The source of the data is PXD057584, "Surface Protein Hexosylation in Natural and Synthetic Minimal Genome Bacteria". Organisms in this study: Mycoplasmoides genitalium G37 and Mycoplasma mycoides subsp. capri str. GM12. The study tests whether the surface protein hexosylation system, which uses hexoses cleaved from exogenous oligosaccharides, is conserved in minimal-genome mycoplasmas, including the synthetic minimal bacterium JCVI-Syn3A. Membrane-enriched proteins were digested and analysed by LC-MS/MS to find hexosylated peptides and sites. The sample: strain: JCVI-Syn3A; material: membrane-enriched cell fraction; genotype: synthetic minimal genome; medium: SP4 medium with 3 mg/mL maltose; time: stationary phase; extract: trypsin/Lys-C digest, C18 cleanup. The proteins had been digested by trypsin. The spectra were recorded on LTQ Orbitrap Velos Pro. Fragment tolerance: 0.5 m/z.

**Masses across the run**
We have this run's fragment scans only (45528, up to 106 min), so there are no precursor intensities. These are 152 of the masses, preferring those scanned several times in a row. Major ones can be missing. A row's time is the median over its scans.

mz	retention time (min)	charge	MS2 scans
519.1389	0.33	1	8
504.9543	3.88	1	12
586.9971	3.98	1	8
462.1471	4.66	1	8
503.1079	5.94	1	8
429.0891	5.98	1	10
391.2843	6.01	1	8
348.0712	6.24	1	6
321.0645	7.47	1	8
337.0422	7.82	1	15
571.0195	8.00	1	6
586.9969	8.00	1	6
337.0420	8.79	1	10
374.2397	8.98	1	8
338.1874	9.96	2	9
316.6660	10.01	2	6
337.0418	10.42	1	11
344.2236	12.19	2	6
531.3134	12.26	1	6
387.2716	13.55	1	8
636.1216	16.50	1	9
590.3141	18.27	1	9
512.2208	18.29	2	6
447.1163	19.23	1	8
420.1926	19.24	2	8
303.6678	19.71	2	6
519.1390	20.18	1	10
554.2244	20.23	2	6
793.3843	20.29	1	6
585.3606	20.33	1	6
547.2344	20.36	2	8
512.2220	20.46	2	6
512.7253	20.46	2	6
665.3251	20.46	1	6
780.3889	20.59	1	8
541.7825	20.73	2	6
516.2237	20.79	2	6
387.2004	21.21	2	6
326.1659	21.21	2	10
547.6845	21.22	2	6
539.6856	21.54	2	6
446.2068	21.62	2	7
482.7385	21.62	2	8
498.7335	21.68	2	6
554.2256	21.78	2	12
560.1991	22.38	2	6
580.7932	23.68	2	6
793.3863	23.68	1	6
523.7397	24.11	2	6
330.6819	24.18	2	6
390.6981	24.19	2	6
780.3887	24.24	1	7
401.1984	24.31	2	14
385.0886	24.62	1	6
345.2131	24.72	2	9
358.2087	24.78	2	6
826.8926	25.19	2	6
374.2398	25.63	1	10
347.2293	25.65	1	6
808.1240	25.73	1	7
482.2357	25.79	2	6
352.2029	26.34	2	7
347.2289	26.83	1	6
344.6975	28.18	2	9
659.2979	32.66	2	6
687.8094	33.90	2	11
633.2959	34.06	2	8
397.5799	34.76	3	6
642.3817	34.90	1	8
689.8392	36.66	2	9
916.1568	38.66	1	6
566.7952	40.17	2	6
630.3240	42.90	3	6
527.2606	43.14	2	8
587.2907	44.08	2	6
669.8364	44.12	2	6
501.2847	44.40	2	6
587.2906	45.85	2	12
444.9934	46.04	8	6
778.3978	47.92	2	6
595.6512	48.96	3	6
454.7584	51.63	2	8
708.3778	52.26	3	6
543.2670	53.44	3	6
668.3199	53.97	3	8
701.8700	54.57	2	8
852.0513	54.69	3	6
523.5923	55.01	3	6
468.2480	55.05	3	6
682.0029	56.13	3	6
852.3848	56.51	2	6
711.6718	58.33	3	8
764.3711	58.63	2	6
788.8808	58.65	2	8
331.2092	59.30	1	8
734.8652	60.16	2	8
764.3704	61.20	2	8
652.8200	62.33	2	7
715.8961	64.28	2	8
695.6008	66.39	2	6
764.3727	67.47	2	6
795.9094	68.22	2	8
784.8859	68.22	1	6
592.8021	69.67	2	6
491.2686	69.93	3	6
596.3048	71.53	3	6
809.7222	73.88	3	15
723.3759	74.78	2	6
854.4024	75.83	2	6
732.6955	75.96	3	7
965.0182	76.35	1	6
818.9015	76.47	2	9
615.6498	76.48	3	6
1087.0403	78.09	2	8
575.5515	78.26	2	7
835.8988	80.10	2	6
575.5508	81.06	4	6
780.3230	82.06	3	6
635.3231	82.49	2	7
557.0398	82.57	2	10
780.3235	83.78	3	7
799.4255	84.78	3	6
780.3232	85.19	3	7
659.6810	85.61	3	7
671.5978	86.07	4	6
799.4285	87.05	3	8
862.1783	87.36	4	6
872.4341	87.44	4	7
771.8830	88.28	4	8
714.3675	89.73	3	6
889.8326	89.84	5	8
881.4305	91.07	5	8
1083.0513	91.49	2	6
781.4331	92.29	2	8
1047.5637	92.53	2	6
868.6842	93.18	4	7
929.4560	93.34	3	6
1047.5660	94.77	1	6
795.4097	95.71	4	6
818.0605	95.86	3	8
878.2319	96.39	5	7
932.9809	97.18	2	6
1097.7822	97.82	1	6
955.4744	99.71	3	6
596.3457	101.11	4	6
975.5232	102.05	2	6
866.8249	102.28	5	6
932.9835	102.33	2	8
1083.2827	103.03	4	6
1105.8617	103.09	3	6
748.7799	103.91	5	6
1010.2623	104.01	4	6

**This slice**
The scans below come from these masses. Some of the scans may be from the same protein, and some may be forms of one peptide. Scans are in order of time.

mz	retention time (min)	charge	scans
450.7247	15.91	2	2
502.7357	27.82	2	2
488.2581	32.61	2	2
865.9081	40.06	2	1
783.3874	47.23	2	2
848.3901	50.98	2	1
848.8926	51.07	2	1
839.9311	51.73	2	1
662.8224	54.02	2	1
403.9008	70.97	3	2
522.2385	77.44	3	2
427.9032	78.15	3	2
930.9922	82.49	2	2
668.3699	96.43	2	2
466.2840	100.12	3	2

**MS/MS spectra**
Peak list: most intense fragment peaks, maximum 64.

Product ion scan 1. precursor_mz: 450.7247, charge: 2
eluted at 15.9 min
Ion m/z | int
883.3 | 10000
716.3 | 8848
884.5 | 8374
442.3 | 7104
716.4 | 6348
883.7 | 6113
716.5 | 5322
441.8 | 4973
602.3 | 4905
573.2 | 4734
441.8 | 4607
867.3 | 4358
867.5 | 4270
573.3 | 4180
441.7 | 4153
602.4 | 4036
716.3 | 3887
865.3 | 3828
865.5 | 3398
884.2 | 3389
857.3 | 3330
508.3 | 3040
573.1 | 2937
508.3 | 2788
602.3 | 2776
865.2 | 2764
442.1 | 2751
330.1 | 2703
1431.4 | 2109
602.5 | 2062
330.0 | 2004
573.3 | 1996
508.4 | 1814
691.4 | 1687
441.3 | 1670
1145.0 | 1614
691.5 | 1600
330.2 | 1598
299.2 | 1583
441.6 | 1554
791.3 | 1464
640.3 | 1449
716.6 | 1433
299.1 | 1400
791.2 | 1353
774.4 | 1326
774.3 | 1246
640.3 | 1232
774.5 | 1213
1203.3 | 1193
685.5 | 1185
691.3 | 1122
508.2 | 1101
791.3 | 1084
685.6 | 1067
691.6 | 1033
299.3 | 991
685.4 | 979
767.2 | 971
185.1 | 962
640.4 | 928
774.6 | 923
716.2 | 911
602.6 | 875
Match: AINPEDNK (long shot, 30%)
Protein: Ribosome biogenesis GTPase A (ylqF, A0AAE2JSS3, Mycoplasma mycoides), if the peptide is right
Identified fragments: y6 (716.3), prec-H2O++ (441.8), y5 (602.3), b5-NH3 (508.3), b3 (299.2), b6 (640.3), b2 (185.1)

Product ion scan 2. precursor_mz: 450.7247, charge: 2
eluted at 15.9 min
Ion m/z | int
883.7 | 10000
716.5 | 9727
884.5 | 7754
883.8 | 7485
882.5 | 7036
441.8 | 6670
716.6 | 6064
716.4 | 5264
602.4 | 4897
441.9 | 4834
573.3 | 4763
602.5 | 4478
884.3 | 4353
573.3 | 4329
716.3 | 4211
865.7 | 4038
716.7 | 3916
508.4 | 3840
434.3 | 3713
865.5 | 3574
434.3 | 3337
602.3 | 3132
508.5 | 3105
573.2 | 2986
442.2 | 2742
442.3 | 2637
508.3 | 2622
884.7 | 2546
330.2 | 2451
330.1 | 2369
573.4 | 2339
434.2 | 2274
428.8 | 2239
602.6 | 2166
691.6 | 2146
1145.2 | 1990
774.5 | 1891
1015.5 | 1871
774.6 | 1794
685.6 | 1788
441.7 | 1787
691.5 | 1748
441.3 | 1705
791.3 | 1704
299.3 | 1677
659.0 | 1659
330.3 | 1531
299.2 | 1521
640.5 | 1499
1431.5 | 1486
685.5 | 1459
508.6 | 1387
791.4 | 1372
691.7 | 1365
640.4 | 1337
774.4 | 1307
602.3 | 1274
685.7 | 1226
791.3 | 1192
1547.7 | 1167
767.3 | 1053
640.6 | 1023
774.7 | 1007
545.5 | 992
Match: AINPEDNK (toss-up, 50%)
Protein: Ribosome biogenesis GTPase A (ylqF, A0AAE2JSS3, Mycoplasma mycoides), if the peptide is right
Identified fragments: y6 (716.5), prec-H2O++ (441.8), y5 (602.4), b5-NH3 (508.3), b3 (299.3), b6 (640.5)

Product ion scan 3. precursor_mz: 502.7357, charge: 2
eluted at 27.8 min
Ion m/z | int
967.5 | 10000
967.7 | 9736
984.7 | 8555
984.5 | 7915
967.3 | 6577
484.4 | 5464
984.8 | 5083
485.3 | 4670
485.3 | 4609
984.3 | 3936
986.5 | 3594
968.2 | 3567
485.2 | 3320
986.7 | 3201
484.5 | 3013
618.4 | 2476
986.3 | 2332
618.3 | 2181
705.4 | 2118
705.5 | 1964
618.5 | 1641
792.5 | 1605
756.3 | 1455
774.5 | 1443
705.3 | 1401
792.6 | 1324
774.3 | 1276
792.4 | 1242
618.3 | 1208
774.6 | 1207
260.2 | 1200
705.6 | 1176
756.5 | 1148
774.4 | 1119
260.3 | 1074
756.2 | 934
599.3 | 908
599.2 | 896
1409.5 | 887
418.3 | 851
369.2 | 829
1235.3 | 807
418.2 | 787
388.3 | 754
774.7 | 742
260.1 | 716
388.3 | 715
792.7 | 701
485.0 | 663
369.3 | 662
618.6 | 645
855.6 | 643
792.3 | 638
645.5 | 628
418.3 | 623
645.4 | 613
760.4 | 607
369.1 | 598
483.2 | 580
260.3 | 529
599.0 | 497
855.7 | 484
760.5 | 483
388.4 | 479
Match: DPSSSLNER (likely, 75%)
Protein: ABC transporter family protein (TS59_0209, A0AAE2JT70, Mycoplasma mycoides), if the peptide is right
Identified fragments: y5 (618.4), y6 (705.4), y7 (792.5), y7-H2O (774.5), y3 (418.3), b4-H2O (369.2)

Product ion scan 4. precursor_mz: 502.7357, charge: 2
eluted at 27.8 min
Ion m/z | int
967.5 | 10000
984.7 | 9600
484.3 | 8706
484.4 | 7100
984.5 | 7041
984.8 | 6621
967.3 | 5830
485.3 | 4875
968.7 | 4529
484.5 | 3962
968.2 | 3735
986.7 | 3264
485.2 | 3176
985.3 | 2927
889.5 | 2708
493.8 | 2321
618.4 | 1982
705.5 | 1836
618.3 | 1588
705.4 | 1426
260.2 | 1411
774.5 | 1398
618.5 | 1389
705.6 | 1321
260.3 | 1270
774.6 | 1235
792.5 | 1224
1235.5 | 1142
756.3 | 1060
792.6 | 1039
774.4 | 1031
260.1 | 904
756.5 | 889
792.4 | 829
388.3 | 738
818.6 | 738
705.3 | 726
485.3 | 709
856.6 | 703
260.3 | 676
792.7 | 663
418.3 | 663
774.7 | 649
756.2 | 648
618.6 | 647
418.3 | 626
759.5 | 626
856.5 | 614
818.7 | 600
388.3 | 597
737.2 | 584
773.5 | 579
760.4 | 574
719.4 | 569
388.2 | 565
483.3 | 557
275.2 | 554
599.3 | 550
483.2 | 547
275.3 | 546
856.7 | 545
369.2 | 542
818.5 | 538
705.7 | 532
Match: DPSSSLNER (very likely, 85%)
Protein: ABC transporter family protein (TS59_0209, A0AAE2JT70, Mycoplasma mycoides)
Identified fragments: y8 (889.5), prec-H2O++ (493.8), y5 (618.4), y6 (705.5), y7-H2O (774.5), y7 (792.5), y3 (418.3), b4-H2O (369.2)

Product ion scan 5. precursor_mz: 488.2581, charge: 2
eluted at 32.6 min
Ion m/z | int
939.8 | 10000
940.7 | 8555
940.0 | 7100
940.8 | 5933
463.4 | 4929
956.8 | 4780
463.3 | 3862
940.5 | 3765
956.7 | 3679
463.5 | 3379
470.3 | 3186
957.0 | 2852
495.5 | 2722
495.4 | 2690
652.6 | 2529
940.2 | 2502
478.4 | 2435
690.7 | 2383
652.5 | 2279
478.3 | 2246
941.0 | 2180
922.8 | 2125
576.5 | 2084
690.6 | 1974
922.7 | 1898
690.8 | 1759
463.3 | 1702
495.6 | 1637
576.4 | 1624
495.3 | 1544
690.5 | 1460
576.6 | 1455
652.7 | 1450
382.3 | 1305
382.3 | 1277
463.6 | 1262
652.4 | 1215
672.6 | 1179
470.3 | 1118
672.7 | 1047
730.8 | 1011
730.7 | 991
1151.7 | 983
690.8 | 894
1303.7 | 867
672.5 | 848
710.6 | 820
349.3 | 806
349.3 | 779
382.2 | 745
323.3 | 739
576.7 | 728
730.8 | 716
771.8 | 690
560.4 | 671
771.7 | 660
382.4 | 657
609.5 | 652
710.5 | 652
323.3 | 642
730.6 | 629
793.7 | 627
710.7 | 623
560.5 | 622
Match: EGVNLNTTK (very likely, 85%)
Protein: ABC transporter family protein (TS59_0209, A0AAE2JT70, Mycoplasma mycoides)
Identified fragments: y4 (463.4), b5-H2O (495.5), y6 (690.7), y5 (576.5), b4-H2O (382.3), y6-H2O (672.6), b7-H2O (710.6), y3 (349.3), y7-H2O (771.8), b6-H2O (609.5)

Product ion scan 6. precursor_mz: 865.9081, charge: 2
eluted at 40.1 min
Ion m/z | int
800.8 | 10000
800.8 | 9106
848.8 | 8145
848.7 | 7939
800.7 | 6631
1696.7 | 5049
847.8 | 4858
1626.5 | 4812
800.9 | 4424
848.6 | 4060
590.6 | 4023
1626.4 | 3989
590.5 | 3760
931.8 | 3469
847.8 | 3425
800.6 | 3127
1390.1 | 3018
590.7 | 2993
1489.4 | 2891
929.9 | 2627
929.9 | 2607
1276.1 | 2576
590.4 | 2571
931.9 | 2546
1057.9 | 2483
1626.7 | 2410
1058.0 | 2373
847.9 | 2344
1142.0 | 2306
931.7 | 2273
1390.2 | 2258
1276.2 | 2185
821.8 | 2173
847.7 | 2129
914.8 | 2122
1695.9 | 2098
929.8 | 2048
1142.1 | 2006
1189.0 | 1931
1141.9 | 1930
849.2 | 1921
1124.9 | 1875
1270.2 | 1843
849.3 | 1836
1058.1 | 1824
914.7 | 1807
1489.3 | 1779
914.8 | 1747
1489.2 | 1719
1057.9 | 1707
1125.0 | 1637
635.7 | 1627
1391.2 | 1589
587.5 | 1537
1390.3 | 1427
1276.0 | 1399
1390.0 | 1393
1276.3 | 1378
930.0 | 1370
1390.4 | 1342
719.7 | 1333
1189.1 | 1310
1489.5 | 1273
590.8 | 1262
Match: NQVNSMQEPISQNNK (toss-up, 60%)
Protein: Acyltransferase family protein (TS59_0635, A0AAE2EIV3, Mycoplasma mycoides), if the peptide is right
Identified fragments: y7 (800.8), y5 (590.6), b8 (931.8), y12 (1390.1), y8 (929.9), y9 (1057.9), b10 (1142.0), b8-NH3 (914.8), y10 (1189.0), b10-NH3 (1124.9), y13 (1489.2), y11 (1276.0)

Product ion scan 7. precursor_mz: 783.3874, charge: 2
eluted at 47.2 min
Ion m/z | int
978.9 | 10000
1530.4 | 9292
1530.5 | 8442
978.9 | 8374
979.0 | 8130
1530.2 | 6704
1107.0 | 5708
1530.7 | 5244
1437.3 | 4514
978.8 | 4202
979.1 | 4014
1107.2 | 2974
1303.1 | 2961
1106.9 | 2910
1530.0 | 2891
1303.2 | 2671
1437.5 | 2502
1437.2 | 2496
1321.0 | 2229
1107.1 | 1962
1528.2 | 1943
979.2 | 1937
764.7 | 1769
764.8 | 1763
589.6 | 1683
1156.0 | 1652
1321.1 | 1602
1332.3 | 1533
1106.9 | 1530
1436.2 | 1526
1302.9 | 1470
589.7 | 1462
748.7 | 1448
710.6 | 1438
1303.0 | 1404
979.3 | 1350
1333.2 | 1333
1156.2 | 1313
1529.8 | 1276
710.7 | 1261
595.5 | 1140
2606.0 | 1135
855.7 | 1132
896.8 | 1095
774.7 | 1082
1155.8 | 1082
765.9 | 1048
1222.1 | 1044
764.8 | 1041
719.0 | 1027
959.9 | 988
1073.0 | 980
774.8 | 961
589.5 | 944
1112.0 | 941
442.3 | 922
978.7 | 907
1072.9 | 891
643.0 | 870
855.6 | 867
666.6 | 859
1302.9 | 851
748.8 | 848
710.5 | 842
Match: ESQDKPYEITEVK (likely, 75%)
Protein: Uncharacterized protein (TS59_0589, A0AAE2JTM4, Mycoplasma mycoides), if the peptide is right
Identified fragments: y8 (978.9), y9 (1107.0), y12 (1437.2), b11 (1321.0), y5 (589.6), b11-H2O (1302.9), prec-H2O++ (774.7), y10 (1222.1), b9-H2O (1072.9)

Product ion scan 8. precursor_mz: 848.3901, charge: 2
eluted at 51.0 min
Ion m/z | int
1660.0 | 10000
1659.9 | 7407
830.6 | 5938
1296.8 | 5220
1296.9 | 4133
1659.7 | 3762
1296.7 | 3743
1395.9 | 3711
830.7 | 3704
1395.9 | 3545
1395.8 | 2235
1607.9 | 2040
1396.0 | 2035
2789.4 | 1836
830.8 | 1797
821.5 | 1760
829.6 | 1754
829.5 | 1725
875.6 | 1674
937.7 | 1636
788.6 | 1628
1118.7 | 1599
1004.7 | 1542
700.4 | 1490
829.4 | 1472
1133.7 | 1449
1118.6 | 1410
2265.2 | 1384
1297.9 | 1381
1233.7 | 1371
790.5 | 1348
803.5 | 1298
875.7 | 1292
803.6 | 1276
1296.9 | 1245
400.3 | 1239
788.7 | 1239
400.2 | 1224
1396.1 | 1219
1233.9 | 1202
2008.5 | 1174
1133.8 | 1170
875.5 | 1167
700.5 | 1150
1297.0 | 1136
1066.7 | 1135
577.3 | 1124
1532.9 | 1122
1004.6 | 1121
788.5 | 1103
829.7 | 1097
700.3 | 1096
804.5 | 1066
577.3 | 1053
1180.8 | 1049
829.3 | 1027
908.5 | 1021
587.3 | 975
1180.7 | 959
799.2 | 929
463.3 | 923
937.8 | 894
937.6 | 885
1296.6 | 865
Match: YHVYEESPLDSQTK (very likely, 90%)
Protein: Uncharacterized protein (TS59_0589, A0AAE2JTM4, Mycoplasma mycoides)
Identified fragments: y11 (1296.8), y12 (1395.9), b6 (821.5), y8 (875.6), y7 (788.6), b9 (1118.7), y9 (1004.7), y10 (1133.7), b10 (1233.7), b6-H2O (803.5), b3 (400.3), y13 (1532.9), b7 (908.5)

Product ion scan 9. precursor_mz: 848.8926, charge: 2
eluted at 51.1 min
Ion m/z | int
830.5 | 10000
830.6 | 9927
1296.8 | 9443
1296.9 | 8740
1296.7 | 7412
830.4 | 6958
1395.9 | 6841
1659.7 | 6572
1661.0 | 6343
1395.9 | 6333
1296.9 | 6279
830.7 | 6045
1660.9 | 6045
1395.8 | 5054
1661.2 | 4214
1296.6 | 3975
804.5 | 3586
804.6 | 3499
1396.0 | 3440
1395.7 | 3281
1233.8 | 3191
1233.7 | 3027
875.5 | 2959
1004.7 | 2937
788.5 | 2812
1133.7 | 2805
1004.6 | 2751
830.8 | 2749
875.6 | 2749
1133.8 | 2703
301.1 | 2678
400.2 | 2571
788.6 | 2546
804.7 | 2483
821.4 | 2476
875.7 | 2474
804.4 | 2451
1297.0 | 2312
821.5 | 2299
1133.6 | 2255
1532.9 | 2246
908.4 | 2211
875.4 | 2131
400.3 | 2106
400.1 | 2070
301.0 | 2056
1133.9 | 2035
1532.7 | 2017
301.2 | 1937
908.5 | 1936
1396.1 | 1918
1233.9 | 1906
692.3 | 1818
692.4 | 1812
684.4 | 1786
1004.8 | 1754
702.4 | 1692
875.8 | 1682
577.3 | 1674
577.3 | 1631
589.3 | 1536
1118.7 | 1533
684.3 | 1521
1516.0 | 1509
Match: YHVYEESPLDSQTK selected as M+1 (very likely, 90%)
Protein: Uncharacterized protein (TS59_0589, A0AAE2JTM4, Mycoplasma mycoides)
Identified fragments: y11 (1296.8), y12 (1395.9), b10 (1233.8), y8 (875.5), y9 (1004.7), y7 (788.5), y10 (1133.7), b2 (301.1), b3 (400.2), b6 (821.4), y13 (1532.9), b7 (908.4), b5 (692.3), b9 (1118.7)

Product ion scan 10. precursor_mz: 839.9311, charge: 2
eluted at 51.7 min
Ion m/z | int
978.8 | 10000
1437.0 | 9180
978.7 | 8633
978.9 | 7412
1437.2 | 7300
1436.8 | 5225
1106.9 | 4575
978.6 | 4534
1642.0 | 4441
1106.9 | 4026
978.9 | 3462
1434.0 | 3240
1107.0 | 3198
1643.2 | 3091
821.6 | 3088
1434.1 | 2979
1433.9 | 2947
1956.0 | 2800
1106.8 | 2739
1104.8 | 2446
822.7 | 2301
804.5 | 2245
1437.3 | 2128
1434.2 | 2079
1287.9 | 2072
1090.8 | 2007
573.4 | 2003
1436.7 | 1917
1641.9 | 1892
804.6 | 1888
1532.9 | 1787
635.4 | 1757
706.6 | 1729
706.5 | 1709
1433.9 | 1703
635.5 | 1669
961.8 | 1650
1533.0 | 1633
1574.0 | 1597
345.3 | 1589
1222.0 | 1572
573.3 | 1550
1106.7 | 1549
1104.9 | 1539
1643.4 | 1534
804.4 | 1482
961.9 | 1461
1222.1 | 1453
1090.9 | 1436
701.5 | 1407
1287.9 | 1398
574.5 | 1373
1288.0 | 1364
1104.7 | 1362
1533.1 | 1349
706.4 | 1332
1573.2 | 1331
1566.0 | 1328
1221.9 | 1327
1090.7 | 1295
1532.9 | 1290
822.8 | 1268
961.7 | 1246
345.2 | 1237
Match: LESQDKPYEITEVK (very likely, 90%)
Protein: Uncharacterized protein (TS59_0589, A0AAE2JTM4, Mycoplasma mycoides)
Identified fragments: y8 (978.8), y12 (1437.0), y9 (1106.9), b12 (1434.0), b11-NH3 (1287.9), b9 (1090.8), b5 (573.4), b13 (1532.9), b8 (961.8), y10 (1222.0), b6 (701.5), y13 (1566.0)

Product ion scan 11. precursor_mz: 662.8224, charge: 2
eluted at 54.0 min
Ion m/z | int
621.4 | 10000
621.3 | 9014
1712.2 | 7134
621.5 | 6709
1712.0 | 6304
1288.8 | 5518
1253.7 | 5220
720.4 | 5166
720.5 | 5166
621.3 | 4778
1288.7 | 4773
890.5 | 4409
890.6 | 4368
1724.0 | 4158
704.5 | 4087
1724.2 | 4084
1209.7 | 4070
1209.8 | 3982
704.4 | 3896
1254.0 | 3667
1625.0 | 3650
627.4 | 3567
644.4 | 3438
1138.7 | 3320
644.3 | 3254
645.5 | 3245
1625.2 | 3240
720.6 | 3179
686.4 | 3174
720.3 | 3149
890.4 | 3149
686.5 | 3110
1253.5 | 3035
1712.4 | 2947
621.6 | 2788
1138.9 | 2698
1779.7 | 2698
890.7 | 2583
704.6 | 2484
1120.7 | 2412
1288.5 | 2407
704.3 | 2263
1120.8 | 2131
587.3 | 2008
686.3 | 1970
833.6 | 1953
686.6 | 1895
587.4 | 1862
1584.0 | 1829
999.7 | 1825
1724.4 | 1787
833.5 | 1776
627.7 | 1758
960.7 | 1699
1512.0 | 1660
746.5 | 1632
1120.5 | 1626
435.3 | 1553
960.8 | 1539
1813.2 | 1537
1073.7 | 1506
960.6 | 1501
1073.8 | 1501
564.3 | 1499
Match: GETFGLVGESGSGK (very likely, 90%)
Protein: ABC transporter family protein (TS59_0209, A0AAE2JT70, Mycoplasma mycoides)
Identified fragments: y7 (621.4), y8 (720.4), y10 (890.5), b7 (704.5), y12 (1138.7), b7-H2O (686.4), y12-H2O (1120.7), b6-H2O (587.3), y9 (833.6), b4 or y5 (435.3), y6 (564.3)

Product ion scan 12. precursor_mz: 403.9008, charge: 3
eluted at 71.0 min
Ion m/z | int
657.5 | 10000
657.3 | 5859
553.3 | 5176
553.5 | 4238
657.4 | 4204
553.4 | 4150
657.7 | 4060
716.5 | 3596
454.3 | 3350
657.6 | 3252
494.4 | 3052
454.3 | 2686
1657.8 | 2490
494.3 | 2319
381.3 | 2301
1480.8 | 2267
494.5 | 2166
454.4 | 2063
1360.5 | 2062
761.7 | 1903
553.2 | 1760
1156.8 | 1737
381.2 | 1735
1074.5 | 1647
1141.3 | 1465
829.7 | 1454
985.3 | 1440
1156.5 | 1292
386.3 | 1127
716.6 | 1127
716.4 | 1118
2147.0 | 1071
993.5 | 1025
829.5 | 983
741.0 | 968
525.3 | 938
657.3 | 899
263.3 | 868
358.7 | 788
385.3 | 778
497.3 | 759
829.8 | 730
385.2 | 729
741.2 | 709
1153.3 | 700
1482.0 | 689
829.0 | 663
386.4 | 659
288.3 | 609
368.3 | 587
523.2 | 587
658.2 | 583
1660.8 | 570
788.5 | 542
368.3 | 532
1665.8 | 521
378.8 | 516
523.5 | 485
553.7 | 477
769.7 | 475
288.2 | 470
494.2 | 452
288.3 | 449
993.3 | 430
Match: DKPIVYIFSK (very likely, 90%)
Protein: Ribosome biogenesis GTPase A (ylqF, A0AAE2JSS3, Mycoplasma mycoides)
Identified fragments: y5 (657.5), b5 (553.3), b6 (716.5), b4 (454.3), y4 (494.4), y3 (381.3), b7 (829.7), b6++ (358.7), b9-H2O++ (523.2), y6++ (378.8)

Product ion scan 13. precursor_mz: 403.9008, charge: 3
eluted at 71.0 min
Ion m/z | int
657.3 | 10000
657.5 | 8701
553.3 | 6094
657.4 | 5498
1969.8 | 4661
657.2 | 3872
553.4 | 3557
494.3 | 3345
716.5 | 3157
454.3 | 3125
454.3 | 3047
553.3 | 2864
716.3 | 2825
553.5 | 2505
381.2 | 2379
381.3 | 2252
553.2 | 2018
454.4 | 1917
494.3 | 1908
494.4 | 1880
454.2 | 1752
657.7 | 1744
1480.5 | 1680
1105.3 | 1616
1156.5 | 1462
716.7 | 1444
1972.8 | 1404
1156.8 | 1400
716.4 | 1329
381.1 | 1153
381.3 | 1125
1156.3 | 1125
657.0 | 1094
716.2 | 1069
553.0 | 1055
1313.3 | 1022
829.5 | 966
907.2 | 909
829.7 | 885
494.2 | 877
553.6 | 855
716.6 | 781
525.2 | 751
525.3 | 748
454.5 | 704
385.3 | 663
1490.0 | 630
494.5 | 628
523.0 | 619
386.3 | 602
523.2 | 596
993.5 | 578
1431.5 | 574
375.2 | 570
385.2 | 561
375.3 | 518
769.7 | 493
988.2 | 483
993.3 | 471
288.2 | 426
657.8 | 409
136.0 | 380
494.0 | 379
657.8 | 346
The same precursor as scan 12 and at about the same time. Recurring here: that scan's b4, b5, b6, b7, y3, y4 and y5.
Match: DKPIVYIFSK (very likely, 90%)
Protein: Ribosome biogenesis GTPase A (ylqF, A0AAE2JSS3, Mycoplasma mycoides)
Identified fragments: y5 (657.3), b5 (553.3), y4 (494.3), b6 (716.5), b4 (454.3), y3 (381.2), b7 (829.5), b9-H2O++ (523.2), Imm-Y (136.0)

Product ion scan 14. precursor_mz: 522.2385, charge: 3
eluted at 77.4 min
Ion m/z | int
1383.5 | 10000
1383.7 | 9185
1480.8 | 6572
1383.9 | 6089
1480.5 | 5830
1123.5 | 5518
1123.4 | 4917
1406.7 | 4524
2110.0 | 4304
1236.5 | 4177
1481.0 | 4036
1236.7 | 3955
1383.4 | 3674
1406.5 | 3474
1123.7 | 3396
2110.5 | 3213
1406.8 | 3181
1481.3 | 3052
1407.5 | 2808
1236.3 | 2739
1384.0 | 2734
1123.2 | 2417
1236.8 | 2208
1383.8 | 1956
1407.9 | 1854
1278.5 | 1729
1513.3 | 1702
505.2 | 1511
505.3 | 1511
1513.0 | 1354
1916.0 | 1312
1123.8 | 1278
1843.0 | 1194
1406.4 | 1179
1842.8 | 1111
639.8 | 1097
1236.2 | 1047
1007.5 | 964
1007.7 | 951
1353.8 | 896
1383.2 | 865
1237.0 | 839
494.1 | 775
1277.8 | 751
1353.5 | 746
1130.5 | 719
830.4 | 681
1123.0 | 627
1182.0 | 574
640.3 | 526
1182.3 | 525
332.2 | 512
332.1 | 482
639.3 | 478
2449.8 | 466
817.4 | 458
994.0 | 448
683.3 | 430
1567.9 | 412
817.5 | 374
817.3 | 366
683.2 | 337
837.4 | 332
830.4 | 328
Match: SAEFNWFPGHMNK (toss-up, 40%)
Protein: Ribosome biogenesis GTPase A (ylqF, A0AAE2JSS3, Mycoplasma mycoides), if the peptide is right
Identified fragments: y11 (1406.7), y10 (1277.8), y9 (1130.5), y7 (830.4), y10++ (639.3), y6 (683.3)

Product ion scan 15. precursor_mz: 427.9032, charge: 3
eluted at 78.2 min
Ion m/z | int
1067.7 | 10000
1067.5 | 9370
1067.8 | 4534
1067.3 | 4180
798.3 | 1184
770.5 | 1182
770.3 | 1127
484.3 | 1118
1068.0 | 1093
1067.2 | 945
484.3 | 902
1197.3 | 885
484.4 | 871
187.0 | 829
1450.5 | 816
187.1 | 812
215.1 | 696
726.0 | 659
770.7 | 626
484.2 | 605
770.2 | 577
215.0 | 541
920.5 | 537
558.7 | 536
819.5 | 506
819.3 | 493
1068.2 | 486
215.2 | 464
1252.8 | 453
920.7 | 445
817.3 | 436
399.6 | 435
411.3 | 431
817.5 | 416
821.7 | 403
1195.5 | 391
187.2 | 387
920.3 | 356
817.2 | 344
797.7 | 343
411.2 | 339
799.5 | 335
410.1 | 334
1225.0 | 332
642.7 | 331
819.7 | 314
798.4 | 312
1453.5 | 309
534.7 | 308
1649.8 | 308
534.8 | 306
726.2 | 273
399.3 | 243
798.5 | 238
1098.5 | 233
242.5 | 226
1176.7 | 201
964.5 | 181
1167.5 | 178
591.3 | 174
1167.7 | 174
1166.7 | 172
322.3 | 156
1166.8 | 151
Match: DVFGHEIPVLR (very likely, 85%)
Protein: Uncharacterized protein (TS59_0589, A0AAE2JTM4, Mycoplasma mycoides)
Identified fragments: y9 (1067.7), b7 (798.3), a7 (770.3), y4 (484.3), a2 (187.0), b2 (215.1), y8 (920.5), b7++ (399.6), y6 (726.2), y10 (1166.7)

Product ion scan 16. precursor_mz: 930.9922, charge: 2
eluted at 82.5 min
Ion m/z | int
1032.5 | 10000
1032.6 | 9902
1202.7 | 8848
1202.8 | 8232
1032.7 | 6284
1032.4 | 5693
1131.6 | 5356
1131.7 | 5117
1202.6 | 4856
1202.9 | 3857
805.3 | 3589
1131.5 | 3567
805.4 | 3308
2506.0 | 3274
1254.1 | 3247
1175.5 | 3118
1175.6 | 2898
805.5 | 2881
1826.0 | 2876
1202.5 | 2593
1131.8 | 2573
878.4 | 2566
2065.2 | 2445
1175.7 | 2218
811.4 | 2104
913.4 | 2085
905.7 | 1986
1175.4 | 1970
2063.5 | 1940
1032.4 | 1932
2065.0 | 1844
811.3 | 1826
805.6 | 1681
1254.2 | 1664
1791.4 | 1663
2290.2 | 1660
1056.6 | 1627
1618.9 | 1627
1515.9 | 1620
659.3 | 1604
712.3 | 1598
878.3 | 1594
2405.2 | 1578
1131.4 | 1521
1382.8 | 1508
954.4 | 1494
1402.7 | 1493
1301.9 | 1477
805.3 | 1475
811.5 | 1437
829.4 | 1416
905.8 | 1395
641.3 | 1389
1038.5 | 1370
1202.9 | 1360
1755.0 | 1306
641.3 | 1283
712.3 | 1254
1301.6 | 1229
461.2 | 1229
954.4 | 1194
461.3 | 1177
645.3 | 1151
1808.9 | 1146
Match: LESETVAVNIC(+57.02)AINSIK (near certain, 99%)
Protein: Ribosome biogenesis GTPase A (ylqF, A0AAE2JSS3, Mycoplasma mycoides)
Identified fragments: y9 (1032.5), y11 (1202.7), y10 (1131.6), y7 (805.3), b8-H2O (811.4), b10 (1056.6), y15 (1618.9), b6 (659.3), b7-H2O (712.3), b13-H2O (1382.8), y13 (1402.7), y12 (1301.9), b8 (829.4), b6-H2O (641.3), b10-H2O (1038.5), y4 (461.2), y6 (645.3)

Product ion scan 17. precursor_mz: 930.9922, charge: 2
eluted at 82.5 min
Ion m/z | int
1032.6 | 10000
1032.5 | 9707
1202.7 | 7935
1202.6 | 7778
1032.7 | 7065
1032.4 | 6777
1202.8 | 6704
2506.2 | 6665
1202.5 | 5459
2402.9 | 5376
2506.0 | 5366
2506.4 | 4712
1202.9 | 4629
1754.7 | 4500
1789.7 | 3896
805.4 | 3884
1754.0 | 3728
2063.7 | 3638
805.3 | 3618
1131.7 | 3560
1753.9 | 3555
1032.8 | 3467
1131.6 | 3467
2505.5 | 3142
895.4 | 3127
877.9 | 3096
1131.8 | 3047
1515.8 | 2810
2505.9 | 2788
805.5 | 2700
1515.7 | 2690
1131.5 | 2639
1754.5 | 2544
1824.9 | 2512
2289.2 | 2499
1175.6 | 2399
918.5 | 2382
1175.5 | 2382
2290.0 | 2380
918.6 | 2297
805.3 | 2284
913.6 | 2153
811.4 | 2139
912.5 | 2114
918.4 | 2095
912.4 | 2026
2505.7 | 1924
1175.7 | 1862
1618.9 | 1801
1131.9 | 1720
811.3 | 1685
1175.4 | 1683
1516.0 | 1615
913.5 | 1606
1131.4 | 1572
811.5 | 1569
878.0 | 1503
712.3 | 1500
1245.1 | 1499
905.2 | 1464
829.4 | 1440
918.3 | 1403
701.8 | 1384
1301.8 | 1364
Same precursor as scan 16 and at about the same time. Shared peaks include that scan's b8, y7, y9, y10, y11, y12 and y15.
Match: LESETVAVNIC(+57.02)AINSIK (very likely, 90%)
Protein: Ribosome biogenesis GTPase A (ylqF, A0AAE2JSS3, Mycoplasma mycoides)
Identified fragments: y9 (1032.6), y11 (1202.7), y7 (805.4), y10 (1131.7), y8 (918.5), b8-H2O (811.4), y15 (1618.9), b7-H2O (712.3), b8 (829.4), y13++ (701.8), y12 (1301.8)

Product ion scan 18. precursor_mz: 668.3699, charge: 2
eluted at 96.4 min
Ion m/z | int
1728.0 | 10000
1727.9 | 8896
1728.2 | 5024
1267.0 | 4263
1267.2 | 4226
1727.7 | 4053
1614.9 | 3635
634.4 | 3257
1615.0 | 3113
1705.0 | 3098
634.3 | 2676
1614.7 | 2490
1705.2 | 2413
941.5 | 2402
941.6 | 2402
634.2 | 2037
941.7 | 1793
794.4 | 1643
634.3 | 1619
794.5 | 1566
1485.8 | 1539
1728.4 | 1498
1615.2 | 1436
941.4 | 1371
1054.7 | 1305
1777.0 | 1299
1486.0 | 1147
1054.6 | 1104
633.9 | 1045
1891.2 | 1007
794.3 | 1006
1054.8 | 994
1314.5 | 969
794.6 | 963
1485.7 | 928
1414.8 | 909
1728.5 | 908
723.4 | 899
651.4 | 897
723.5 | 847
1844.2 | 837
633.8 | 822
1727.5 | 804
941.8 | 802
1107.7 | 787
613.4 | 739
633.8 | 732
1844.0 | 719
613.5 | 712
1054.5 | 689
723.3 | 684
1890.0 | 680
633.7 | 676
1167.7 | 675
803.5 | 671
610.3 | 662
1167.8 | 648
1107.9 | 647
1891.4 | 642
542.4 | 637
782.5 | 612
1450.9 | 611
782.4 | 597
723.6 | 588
Match: PAILFAINDFSK (very likely, 90%)
Protein: Acyltransferase family protein (TS59_0635, A0AAE2EIV3, Mycoplasma mycoides)
Identified fragments: y8 (941.5), y7 (794.4), y9 (1054.7), y6 (723.4), b6 (613.4), y10 (1167.7), y5 (610.3), b5 (542.4)

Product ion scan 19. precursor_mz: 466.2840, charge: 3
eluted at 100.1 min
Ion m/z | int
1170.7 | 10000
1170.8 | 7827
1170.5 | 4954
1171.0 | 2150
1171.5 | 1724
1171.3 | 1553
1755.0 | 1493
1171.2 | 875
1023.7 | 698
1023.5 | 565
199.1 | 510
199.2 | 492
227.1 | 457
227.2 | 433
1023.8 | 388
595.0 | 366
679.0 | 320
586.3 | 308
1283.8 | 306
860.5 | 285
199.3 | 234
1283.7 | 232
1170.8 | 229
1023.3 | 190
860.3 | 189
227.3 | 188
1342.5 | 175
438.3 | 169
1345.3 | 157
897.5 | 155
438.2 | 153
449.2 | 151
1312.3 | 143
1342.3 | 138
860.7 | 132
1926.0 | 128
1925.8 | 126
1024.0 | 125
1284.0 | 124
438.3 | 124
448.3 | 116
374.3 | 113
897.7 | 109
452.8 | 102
Match: LIFYSLPFIKR (likely, 80%)
Protein: Membrane protein (TS59_0840, A0AAE2JT69, Mycoplasma mycoides), if the peptide is right
Identified fragments: y9 (1170.7), y8 (1023.7), a2 (199.1), b2 (227.1), y10 (1283.8), y7 (860.5), b3 (374.3)

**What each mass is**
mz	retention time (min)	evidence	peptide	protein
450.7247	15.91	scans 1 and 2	AINPEDNK (only a guess)	ylqF, if the peptide is right
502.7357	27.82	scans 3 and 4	DPSSSLNER	ABC transporter family protein (A0AAE2JT70)
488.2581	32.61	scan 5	EGVNLNTTK	ABC transporter family protein (A0AAE2JT70)
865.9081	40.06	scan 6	NQVNSMQEPISQNNK (uncertain)	Acyltransferase family protein (A0AAE2EIV3), if the peptide is right
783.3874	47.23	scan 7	ESQDKPYEITEVK (uncertain)	Uncharacterized protein (A0AAE2JTM4), if the peptide is right
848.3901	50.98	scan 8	YHVYEESPLDSQTK	Uncharacterized protein (A0AAE2JTM4)
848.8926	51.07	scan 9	YHVYEESPLDSQTK selected as M+1	Uncharacterized protein (A0AAE2JTM4)
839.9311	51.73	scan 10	LESQDKPYEITEVK	Uncharacterized protein (A0AAE2JTM4)
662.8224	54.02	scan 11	GETFGLVGESGSGK	ABC transporter family protein (A0AAE2JT70)
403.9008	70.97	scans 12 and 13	DKPIVYIFSK	ylqF
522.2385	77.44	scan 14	SAEFNWFPGHMNK (only a guess)	ylqF, if the peptide is right
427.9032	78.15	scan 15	DVFGHEIPVLR	Uncharacterized protein (A0AAE2JTM4)
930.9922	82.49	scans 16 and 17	LESETVAVNIC(+57.02)AINSIK	ylqF
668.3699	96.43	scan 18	PAILFAINDFSK	Acyltransferase family protein (A0AAE2EIV3)
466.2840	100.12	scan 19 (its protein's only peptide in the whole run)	LIFYSLPFIKR (uncertain)	Membrane protein (A0AAE2JT69), if the peptide is right (rests on one peptide)

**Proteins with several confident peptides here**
- Scans 4, 5 and 11: 3 peptides of ABC transporter family protein (TS59_0209, A0AAE2JT70, Mycoplasma mycoides). These scans cover residues 39-52, 149-157 and 369-377 of its 622 residues. Scan 3 may belong here too.
- Scans 8, 9, 10 and 15: 3 peptides of Uncharacterized protein (TS59_0589, A0AAE2JTM4, Mycoplasma mycoides). These scans cover residues 125-138 and 579-603 of its 608 residues. Scan 7 may belong here too.
- Scans 12, 13, 16 and 17: 2 peptides of Ribosome biogenesis GTPase A (ylqF, A0AAE2JSS3, Mycoplasma mycoides). These scans cover residues 52-61 and 183-199 of its 316 residues. Scans 1, 2 and 14 may belong here too.